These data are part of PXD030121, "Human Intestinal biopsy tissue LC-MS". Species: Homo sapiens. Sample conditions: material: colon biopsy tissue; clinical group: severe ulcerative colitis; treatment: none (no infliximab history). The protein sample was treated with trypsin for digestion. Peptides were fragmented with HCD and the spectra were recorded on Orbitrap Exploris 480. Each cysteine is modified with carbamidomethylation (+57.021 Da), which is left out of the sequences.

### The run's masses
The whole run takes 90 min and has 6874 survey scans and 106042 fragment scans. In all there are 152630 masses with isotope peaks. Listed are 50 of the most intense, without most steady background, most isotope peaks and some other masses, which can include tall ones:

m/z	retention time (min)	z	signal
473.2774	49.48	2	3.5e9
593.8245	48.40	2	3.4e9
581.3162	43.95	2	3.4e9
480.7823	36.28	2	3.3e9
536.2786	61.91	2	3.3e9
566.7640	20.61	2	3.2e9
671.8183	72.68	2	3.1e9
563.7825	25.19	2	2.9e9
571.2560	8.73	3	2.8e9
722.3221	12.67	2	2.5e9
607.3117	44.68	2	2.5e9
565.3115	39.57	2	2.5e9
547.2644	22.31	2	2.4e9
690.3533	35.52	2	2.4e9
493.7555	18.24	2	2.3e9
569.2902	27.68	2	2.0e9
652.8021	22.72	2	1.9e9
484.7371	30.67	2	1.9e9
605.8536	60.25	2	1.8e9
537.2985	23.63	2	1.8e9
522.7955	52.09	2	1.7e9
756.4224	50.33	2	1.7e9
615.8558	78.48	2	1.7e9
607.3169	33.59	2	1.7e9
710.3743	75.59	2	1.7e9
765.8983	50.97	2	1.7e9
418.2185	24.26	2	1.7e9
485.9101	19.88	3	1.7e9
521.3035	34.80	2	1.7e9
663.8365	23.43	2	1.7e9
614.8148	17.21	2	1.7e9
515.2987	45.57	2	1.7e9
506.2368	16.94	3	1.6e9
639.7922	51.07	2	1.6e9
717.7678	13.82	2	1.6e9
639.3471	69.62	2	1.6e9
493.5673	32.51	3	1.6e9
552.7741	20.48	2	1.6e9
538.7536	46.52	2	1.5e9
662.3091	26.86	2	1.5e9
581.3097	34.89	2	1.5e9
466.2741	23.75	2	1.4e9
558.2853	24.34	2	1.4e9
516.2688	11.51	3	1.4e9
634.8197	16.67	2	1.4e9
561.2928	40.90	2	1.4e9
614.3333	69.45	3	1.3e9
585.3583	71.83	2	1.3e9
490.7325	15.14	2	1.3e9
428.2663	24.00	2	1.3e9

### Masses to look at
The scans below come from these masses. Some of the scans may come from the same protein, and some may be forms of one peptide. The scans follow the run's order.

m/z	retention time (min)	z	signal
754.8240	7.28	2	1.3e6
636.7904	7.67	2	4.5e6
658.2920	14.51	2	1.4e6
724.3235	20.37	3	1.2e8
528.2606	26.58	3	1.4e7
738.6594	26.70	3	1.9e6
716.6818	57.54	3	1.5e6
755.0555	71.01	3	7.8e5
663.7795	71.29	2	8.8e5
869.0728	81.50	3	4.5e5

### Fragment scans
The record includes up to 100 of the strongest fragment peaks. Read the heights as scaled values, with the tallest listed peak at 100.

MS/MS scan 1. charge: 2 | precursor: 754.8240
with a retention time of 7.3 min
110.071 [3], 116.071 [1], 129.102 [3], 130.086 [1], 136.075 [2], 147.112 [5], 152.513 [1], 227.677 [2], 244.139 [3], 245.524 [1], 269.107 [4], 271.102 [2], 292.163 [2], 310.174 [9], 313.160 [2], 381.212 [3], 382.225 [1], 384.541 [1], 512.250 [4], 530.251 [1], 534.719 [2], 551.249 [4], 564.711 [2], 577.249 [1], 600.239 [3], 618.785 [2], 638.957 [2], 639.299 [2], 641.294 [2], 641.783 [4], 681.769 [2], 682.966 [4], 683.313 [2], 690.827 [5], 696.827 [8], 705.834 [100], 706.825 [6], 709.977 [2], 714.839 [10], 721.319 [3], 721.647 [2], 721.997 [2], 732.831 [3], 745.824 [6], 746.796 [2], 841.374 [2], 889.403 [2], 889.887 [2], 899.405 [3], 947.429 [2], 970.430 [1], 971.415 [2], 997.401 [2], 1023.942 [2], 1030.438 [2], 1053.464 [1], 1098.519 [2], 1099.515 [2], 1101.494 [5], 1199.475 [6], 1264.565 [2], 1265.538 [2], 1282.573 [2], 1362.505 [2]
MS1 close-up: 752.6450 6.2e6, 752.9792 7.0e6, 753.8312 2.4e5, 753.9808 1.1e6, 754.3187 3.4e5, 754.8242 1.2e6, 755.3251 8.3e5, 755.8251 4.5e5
Assignment: RSS[+79.9663]KEEAEMAYK
Chance of being right: 90%
Close rivals: RS[+79.9663]SKEEAEMAYK 5%
Localization is not certain.
From: Polymeric immunoglobulin receptor (PIGR, P01833)
Fragment assignments (top candidate): [(147.112, "y1"), (310.174, "y2"), (381.212, "y3"), (512.250, "y4"), (641.294, "y5"), (841.374, "y7"), (1098.519, "y9"), (244.139, "b2"), (997.401, "b8"), (1199.475, "b10"), (600.239, "b10++"), (681.769, "b11++"), (129.102, "y1-H2O"), (130.086, "y1-NH3"), (292.163, "y2-H2O"), (313.160, "b3-H3PO4"), (899.405, "b8-H3PO4"), (1101.494, "b10-H3PO4"), (551.249, "b10-H3PO4++"), (1264.565, "b11-H3PO4"), (705.834, "p-H3PO4++"), (745.824, "p-H2O++"), (136.075, "Y immonium"), (1099.515, "y9 isotope")]

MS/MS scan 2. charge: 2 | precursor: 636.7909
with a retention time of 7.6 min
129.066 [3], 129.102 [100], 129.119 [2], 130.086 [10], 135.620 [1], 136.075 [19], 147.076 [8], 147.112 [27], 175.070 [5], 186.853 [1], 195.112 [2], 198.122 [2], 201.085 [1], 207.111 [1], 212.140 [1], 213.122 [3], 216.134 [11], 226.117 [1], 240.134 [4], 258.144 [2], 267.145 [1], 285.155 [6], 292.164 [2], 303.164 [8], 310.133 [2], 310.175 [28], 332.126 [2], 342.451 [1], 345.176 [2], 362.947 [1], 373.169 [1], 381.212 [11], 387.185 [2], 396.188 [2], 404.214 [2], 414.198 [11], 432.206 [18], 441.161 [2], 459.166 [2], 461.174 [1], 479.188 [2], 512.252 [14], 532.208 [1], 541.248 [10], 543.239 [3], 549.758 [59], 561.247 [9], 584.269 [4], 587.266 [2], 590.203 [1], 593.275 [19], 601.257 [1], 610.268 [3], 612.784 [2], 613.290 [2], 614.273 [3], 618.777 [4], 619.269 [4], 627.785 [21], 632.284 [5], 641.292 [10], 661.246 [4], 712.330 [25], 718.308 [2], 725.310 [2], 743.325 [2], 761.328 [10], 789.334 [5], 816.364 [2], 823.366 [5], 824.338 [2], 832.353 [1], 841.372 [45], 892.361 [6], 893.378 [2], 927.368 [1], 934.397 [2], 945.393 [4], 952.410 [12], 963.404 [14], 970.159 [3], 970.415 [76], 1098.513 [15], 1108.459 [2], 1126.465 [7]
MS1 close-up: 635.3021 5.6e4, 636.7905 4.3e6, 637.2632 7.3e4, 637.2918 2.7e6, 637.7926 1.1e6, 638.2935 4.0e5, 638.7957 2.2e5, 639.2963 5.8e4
Against scan 1, the neutral mass is about 236.07 Da lighter. The peaks in common include scan 1's y1, y2, y3, y4, y5, y7 and y9. Shifted by that mass: scan 1's b8 to 761.328 (b7 here), b10 to 963.404 (b9 here).
Assignment: SSKEEAEMAYK
Chance of being right: 99%
From: Polymeric immunoglobulin receptor (PIGR, P01833)
Fragment assignments: [(147.112, "y1"), (310.175, "y2"), (381.212, "y3"), (512.252, "y4"), (641.292, "y5"), (712.330, "y6"), (841.372, "y7"), (970.415, "y8"), (1098.513, "y9"), (549.758, "y9++"), (593.275, "y10++"), (175.070, "b2"), (303.164, "b3"), (432.206, "b4"), (561.247, "b5"), (632.284, "b6"), (761.328, "b7"), (892.361, "b8"), (963.404, "b9"), (1126.465, "b10"), (129.102, "y1-H2O"), (130.086, "y1-NH3"), (292.164, "y2-H2O"), (823.366, "y7-H2O"), (824.338, "y7-NH3"), (952.410, "y8-H2O"), (541.248, "y9-NH3++"), (584.269, "y10-H2O++"), (285.155, "b3-H2O"), (414.198, "b4-H2O"), (543.239, "b5-H2O"), (614.273, "b6-H2O"), (743.325, "b7-H2O"), (945.393, "b9-H2O"), (1108.459, "b10-H2O"), (147.076, "a2"), (404.214, "a4"), (627.785, "p-H2O++"), (198.122, "int. SK-H2O"), (201.085, "int. EA"), (216.134, "int. SK"), (240.134, "int. KE-H2O"), (258.144, "int. KE"), (332.126, "int. AEM"), (345.176, "int. SKE"), (387.185, "int. KEE"), (459.166, "int. EEAE"), (136.075, "Y immonium")]

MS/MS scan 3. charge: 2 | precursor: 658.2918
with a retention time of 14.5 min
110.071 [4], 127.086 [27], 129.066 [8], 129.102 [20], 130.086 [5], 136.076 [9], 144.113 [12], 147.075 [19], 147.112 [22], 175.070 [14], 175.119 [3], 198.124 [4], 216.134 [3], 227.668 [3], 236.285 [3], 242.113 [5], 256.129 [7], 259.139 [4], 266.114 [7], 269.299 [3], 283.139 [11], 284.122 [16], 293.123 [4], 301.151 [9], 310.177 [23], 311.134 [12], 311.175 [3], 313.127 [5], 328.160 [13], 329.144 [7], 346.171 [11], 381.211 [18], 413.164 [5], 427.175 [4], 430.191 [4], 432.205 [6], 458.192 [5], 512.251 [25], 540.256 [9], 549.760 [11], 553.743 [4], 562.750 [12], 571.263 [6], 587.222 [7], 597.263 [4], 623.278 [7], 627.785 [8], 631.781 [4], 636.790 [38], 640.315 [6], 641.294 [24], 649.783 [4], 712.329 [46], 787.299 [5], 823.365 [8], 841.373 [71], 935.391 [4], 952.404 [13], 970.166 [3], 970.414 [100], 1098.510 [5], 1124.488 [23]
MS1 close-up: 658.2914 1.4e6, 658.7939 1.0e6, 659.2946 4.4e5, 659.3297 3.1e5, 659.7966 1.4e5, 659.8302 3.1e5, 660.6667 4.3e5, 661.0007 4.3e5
Against scan 2, the neutral mass is about 43.00 Da heavier. Recurring here: that scan's y1, y2, y3, y4, y5, y6, y7 and y8. Shifted by that mass, divided by the ion's charge: scan 2's b3 to 346.171, y9++ to 571.263.
Assignment: SSK[+43.0058]EEAEMAYK
Chance of being right: 90%
From: Polymeric immunoglobulin receptor (PIGR, P01833)
Fragment assignments: [(147.112, "y1"), (310.177, "y2"), (381.211, "y3"), (512.251, "y4"), (641.294, "y5"), (712.329, "y6"), (841.373, "y7"), (970.414, "y8"), (571.263, "y9++"), (175.070, "b2"), (346.171, "b3"), (129.102, "y1-H2O"), (130.086, "y1-NH3"), (623.278, "y5-H2O"), (823.365, "y7-H2O"), (952.404, "y8-H2O"), (1124.488, "y9-NH3"), (562.750, "y9-NH3++"), (328.160, "b3-H2O"), (329.144, "b3-NH3"), (587.222, "b5-NH3"), (787.299, "b7-NH3"), (147.075, "a2"), (649.783, "p-NH3++"), (259.139, "int. SK[+43.0058]"), (283.139, "int. K[+43.0058]E-H2O"), (301.151, "int. K[+43.0058]E"), (430.191, "int. K[+43.0058]EE"), (136.076, "Y immonium")]

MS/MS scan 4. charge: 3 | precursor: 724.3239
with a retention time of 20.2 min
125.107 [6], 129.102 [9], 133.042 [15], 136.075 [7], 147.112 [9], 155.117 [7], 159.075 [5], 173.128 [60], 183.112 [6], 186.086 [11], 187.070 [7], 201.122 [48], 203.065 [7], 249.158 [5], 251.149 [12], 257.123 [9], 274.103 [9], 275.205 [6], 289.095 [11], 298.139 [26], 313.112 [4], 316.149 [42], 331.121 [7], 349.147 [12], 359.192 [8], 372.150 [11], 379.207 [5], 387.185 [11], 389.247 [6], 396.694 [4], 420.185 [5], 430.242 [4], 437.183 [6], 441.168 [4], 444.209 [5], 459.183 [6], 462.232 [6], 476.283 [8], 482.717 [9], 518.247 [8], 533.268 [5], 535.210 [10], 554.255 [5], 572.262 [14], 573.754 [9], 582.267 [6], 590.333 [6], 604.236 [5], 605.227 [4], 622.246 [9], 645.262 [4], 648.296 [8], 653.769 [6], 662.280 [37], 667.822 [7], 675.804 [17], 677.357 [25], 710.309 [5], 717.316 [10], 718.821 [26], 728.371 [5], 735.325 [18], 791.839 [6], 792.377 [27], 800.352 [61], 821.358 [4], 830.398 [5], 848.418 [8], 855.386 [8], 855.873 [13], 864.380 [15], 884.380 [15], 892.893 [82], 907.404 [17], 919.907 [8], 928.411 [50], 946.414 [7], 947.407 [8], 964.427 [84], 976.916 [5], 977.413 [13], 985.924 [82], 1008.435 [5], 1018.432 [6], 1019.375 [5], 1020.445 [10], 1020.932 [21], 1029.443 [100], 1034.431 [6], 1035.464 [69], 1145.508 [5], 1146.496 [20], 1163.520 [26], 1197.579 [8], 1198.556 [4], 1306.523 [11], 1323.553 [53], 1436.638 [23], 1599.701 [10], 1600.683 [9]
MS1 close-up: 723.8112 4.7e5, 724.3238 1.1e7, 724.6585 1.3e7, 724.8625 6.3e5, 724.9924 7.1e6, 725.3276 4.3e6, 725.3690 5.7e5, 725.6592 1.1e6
Assignment: LSDAGQYLCQAGDDSNSNKK
Chance of being right: 99%
From: Polymeric immunoglobulin receptor (PIGR, P01833)
Fragment assignments: [(147.112, "y1"), (275.205, "y2"), (389.247, "y3"), (476.283, "y4"), (677.357, "y6"), (792.377, "y7"), (396.694, "y7++"), (907.404, "y8"), (964.427, "y9"), (482.717, "y9++"), (1035.464, "y10"), (1163.520, "y11"), (582.267, "y11++"), (1323.553, "y12"), (662.280, "y12++"), (1436.638, "y13"), (718.821, "y13++"), (1599.701, "y14"), (800.352, "y14++"), (864.380, "y15++"), (892.893, "y16++"), (928.411, "y17++"), (985.924, "y18++"), (1029.443, "y19++"), (201.122, "b2"), (316.149, "b3"), (387.185, "b4"), (444.209, "b5"), (572.262, "b6"), (735.325, "b7"), (848.418, "b8"), (1008.435, "b9"), (129.102, "y1-H2O"), (946.414, "y9-H2O"), (947.407, "y9-NH3"), (1018.432, "y10-NH3"), (1145.508, "y11-H2O"), (1146.496, "y11-NH3"), (573.754, "y11-NH3++"), (1306.523, "y12-NH3"), (653.769, "y12-NH3++"), (710.309, "y13-NH3++"), (791.839, "y14-NH3++"), (855.386, "y15-H2O++"), (855.873, "y15-NH3++"), (884.380, "y16-NH3++"), (919.907, "y17-NH3++"), (976.916, "y18-H2O++"), (977.413, "y18-NH3++"), (1020.445, "y19-H2O++"), (1020.932, "y19-NH3++"), (183.112, "b2-H2O"), (298.139, "b3-H2O"), (554.255, "b6-H2O"), (717.316, "b7-H2O"), (830.398, "b8-H2O"), (173.128, "a2"), (359.192, "a4"), (159.075, "int. DA-CO"), (186.086, "int. GQ"), (187.070, "int. DA"), (203.065, "int. SD"), (257.123, "int. AGQ"), (274.103, "int. SDA"), (289.095, "int. CQ"), (331.121, "int. SDAG"), (349.147, "int. GQY"), (372.150, "int. DAGQ"), (420.185, "int. AGQY"), (437.183, "int. YLC"), (462.232, "int. GQYL"), (133.042, "C(cam) immonium"), (136.075, "Y immonium")]

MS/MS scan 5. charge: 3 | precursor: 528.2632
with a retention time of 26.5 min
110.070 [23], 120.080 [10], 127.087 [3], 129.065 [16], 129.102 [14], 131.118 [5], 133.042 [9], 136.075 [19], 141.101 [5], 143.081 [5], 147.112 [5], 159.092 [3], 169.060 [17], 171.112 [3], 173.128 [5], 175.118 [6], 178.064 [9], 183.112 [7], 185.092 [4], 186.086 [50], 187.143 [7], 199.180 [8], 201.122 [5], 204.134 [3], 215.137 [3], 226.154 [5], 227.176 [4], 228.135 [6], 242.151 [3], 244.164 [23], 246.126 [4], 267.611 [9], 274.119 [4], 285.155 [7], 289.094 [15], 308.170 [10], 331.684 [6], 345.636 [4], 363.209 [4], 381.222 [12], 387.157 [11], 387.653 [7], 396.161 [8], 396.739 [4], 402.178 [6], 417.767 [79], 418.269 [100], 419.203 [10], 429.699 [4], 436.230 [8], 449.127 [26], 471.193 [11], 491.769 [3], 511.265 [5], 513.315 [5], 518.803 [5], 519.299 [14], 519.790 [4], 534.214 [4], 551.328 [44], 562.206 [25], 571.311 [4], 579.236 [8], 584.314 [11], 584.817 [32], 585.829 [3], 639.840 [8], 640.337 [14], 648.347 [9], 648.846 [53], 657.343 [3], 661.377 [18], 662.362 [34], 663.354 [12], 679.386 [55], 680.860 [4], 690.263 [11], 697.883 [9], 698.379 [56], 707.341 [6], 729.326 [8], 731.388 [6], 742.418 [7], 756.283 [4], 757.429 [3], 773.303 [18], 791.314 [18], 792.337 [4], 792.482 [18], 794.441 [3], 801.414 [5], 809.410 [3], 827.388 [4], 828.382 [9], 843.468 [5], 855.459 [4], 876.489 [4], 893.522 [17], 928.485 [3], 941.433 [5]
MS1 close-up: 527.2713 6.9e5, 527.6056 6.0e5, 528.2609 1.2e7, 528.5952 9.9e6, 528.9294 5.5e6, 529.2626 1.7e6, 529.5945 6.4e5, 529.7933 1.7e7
Assignment: CQCLQTLQGIHPK
Chance of being right: 99%
From: Growth-regulated alpha protein (CXCL1, P09341)
Fragment assignments: [(147.112, "y1"), (244.164, "y2"), (381.222, "y3"), (551.328, "y5"), (679.386, "y6"), (792.482, "y7"), (396.739, "y7++"), (893.522, "y8"), (289.094, "b2"), (449.127, "b3"), (562.206, "b4"), (690.263, "b5"), (791.314, "b6"), (129.102, "y1-H2O"), (226.154, "y2-H2O"), (662.362, "y6-NH3"), (331.684, "y6-NH3++"), (876.489, "y8-NH3"), (773.303, "b6-H2O"), (133.042, "a1"), (534.214, "a4"), (308.170, "int. GIH"), (402.178, "int. QCL"), (436.230, "int. QGIH"), (110.070, "H immonium")]

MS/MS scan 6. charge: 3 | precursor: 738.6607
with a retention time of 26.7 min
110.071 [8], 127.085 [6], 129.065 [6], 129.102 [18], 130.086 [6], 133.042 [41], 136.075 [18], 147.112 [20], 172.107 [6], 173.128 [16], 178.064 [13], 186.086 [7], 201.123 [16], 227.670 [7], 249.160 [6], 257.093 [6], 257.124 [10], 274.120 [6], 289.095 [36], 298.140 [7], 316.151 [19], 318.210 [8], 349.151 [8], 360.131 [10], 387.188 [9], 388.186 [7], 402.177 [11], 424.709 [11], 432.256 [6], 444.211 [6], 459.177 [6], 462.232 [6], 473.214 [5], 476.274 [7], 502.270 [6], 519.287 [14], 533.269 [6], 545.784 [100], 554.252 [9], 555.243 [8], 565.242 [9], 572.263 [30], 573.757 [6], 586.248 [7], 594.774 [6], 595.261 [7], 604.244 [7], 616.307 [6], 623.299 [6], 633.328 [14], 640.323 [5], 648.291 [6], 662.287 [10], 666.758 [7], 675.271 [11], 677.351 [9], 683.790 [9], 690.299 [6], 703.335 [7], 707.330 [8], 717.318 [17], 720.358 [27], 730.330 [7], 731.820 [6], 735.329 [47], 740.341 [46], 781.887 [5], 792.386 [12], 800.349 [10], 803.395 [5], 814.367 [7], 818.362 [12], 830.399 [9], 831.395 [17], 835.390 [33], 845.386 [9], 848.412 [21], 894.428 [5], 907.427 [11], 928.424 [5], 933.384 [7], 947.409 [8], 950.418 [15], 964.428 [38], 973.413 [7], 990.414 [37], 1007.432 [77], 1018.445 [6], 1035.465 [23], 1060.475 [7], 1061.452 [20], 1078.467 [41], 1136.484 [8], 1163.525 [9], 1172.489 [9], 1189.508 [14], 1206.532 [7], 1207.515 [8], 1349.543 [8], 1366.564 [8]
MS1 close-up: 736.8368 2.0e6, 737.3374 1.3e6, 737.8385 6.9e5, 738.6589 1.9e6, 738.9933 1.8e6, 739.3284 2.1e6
Compared with scan 4, this peptide measures about 43.01 Da heavier. The peaks in common include that scan's b2, b3, b4, b5, b6, b7, b8 and y1. Moved by the same mass: that scan's y2 to 318.210, y3 to 432.256, y4 to 519.287, y6 to 720.358, y7 to 835.390.
Assignment: LSDAGQYLCQAGDDSNSNK[+43.0058]K
Chance of being right: 90%
From: Polymeric immunoglobulin receptor (PIGR, P01833)
Fragment assignments: [(147.112, "y1"), (318.210, "y2"), (432.256, "y3"), (519.287, "y4"), (633.328, "y5"), (720.358, "y6"), (835.390, "y7"), (950.418, "y8"), (1007.432, "y9"), (1078.467, "y10"), (1206.532, "y11"), (1366.564, "y12"), (683.790, "y12++"), (740.341, "y13++"), (201.123, "b2"), (316.151, "b3"), (387.188, "b4"), (444.211, "b5"), (572.263, "b6"), (735.329, "b7"), (848.412, "b8"), (1136.484, "b10"), (129.102, "y1-H2O"), (130.086, "y1-NH3"), (502.270, "y4-NH3"), (616.307, "y5-NH3"), (703.335, "y6-NH3"), (818.362, "y7-NH3"), (933.384, "y8-NH3"), (990.414, "y9-NH3"), (1060.475, "y10-H2O"), (1061.452, "y10-NH3"), (594.774, "y11-H2O++"), (595.261, "y11-NH3++"), (1349.543, "y12-NH3"), (675.271, "y12-NH3++"), (731.820, "y13-NH3++"), (298.140, "b3-H2O"), (554.252, "b6-H2O"), (555.243, "b6-NH3"), (717.318, "b7-H2O"), (830.399, "b8-H2O"), (831.395, "b8-NH3"), (1189.508, "b11-H2O"), (173.128, "a2"), (707.330, "a7"), (129.065, "int. AG"), (186.086, "int. GQ"), (257.124, "int. AGQ"), (274.120, "int. LC"), (289.095, "int. CQ"), (349.151, "int. GQY"), (360.131, "int. CQA"), (402.177, "int. LCQ"), (462.232, "int. GQYL"), (473.214, "int. LCQA"), (565.242, "int. QYLC"), (133.042, "C(cam) immonium"), (136.075, "Y immonium")]

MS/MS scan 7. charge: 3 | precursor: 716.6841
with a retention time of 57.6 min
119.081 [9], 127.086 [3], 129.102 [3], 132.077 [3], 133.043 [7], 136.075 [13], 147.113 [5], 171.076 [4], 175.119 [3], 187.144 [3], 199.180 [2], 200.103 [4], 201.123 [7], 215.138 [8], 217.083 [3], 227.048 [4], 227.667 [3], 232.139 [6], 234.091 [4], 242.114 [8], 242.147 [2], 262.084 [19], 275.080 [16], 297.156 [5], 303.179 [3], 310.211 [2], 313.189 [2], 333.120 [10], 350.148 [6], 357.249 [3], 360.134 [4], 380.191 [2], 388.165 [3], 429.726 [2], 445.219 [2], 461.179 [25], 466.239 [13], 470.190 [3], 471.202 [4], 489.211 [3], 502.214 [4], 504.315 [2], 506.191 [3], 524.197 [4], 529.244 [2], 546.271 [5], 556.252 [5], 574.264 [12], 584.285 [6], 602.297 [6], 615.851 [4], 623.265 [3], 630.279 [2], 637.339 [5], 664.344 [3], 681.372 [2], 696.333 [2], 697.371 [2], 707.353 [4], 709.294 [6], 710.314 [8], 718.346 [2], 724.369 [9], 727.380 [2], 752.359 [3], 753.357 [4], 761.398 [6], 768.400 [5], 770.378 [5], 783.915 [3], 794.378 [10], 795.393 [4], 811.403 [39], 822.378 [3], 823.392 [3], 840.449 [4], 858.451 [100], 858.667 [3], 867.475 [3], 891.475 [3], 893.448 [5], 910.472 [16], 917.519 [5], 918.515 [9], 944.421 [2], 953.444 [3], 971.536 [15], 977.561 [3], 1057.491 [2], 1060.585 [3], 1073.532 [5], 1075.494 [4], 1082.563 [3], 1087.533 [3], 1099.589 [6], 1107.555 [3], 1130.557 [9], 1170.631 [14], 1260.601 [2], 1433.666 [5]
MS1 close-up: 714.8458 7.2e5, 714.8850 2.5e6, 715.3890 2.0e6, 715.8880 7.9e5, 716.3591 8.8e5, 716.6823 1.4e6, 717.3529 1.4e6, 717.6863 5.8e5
Assignment: GGCITLISSEGYVSSK[+43.0058]YAGR
Chance of being right: 90%
From: Polymeric immunoglobulin receptor (PIGR, P01833)
Fragment assignments: [(175.119, "y1"), (232.139, "y2"), (303.179, "y3"), (466.239, "y4"), (637.339, "y5"), (724.369, "y6"), (811.403, "y7"), (910.472, "y8"), (1073.532, "y9"), (1130.557, "y10"), (1433.666, "y13"), (275.080, "b3"), (388.165, "b4"), (489.211, "b5"), (602.297, "b6"), (1075.494, "b11"), (707.353, "y6-NH3"), (794.378, "y7-NH3"), (893.448, "y8-NH3"), (471.202, "b5-H2O"), (584.285, "b6-H2O"), (697.371, "b7-H2O"), (1057.491, "b11-H2O"), (133.043, "C(cam) immonium"), (136.075, "Y immonium")]

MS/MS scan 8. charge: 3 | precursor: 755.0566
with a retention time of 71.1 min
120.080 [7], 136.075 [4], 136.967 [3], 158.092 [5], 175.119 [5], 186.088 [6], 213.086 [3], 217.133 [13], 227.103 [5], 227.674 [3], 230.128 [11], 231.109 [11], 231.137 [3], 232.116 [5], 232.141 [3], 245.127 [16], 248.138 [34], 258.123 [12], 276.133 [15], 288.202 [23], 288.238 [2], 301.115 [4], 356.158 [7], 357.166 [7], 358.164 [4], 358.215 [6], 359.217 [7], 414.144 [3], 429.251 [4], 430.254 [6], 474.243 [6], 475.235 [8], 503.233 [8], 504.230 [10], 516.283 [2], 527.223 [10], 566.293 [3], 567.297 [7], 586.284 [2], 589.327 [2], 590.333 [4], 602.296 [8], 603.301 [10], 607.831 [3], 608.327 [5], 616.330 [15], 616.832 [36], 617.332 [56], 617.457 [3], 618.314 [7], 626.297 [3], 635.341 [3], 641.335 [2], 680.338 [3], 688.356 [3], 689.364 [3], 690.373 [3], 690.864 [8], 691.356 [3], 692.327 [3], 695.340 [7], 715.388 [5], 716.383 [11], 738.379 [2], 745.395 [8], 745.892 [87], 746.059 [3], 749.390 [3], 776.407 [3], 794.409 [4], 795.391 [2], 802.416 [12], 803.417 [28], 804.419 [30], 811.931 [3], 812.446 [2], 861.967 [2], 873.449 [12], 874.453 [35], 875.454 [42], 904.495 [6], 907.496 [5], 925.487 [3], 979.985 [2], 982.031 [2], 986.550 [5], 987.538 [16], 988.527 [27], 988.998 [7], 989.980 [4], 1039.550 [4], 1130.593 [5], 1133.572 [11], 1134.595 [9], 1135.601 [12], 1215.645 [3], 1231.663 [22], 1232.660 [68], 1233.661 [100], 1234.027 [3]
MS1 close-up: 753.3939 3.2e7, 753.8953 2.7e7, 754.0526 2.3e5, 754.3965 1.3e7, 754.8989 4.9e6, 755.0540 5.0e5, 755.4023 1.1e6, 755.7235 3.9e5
Assignment: unidentified

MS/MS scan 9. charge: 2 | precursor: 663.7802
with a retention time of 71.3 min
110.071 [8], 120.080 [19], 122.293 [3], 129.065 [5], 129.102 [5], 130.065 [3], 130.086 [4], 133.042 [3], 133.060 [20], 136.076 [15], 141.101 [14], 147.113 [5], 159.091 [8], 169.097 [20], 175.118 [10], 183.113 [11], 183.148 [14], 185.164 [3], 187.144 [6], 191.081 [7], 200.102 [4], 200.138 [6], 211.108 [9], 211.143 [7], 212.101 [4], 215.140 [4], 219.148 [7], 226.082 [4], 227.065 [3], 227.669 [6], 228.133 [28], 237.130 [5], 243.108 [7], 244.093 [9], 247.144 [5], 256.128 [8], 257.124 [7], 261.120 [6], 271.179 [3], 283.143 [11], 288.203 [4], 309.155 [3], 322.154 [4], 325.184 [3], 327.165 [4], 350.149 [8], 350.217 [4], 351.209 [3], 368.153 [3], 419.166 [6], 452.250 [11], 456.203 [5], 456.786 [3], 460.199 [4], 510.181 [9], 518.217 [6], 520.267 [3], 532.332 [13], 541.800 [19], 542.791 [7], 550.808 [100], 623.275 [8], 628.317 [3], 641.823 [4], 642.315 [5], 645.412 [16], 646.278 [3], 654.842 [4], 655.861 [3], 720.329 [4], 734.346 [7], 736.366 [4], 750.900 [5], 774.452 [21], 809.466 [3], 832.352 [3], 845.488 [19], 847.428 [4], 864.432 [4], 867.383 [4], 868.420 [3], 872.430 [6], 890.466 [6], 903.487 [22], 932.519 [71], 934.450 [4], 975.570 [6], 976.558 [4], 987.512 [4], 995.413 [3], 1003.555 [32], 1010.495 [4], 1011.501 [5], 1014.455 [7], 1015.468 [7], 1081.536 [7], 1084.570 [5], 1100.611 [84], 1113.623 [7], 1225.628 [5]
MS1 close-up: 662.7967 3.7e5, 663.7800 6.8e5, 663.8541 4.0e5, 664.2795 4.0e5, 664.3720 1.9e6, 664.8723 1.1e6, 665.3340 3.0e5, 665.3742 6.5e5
Assignment: YWCLWEGAQN
Chance of being right: 85%
From: Polymeric immunoglobulin receptor (PIGR, P01833)
Fragment assignments: [(133.060, "y1"), (261.120, "y2"), (518.217, "y5"), (350.149, "b2"), (510.181, "b3"), (623.275, "b4"), (995.413, "b7"), (243.108, "y2-H2O"), (244.093, "y2-NH3"), (322.154, "a2"), (133.042, "C(cam) immonium"), (136.076, "Y immonium"), (159.091, "W immonium")]

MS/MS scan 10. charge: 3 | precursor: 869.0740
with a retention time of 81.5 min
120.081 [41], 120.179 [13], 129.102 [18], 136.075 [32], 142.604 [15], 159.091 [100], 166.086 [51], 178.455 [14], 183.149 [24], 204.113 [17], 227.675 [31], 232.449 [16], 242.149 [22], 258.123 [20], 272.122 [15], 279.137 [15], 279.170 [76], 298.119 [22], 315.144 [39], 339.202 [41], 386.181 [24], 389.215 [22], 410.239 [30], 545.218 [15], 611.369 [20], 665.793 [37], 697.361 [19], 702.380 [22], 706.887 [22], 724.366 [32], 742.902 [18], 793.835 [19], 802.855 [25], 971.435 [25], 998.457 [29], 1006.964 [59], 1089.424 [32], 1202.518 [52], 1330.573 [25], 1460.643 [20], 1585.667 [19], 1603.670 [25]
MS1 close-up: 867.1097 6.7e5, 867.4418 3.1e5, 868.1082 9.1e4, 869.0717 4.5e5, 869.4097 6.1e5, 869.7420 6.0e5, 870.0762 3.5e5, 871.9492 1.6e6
Assignment: YLCGAHSDGQLQEGSPIQAWQLF
Chance of being right: 90%
From: Polymeric immunoglobulin receptor (PIGR, P01833)
Fragment assignments: [(166.086, "y1"), (279.170, "y2"), (1089.424, "b10"), (545.218, "b10++"), (1202.518, "b11"), (1330.573, "b12"), (665.793, "b12++"), (1603.670, "b15"), (971.435, "b18++"), (1006.964, "b19++"), (389.215, "y3-H2O"), (1585.667, "b15-H2O"), (793.835, "b15-NH3++"), (998.457, "b19-NH3++"), (242.149, "int. QL"), (258.123, "int. AW"), (315.144, "int. WQ"), (339.202, "int. PIQ"), (386.181, "int. QAW"), (410.239, "int. PIQA"), (120.081, "F immonium"), (136.075, "Y immonium"), (159.091, "W immonium")]

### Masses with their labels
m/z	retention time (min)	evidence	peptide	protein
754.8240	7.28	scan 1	RSS[+79.9663]KEEAEMAYK (site uncertain)	PIGR
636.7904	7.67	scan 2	SSKEEAEMAYK	PIGR
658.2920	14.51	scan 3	SSK[+43.0058]EEAEMAYK	PIGR
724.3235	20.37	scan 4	LSDAGQYLCQAGDDSNSNKK	PIGR
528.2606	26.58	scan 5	CQCLQTLQGIHPK	CXCL1
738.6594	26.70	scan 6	LSDAGQYLCQAGDDSNSNK[+43.0058]K	PIGR
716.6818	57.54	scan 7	GGCITLISSEGYVSSK[+43.0058]YAGR	PIGR
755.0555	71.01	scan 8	not assigned	-
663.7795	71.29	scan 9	YWCLWEGAQN	PIGR
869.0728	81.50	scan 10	YLCGAHSDGQLQEGSPIQAWQLF	PIGR

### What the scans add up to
- Scans 1, 2, 3, 4, 6, 7, 9 and 10: 6 peptides of Polymeric immunoglobulin receptor (PIGR, P01833). These scans cover residues 62-81, 212-231, 323-345, 383-392 and 733-744 of its 764 residues.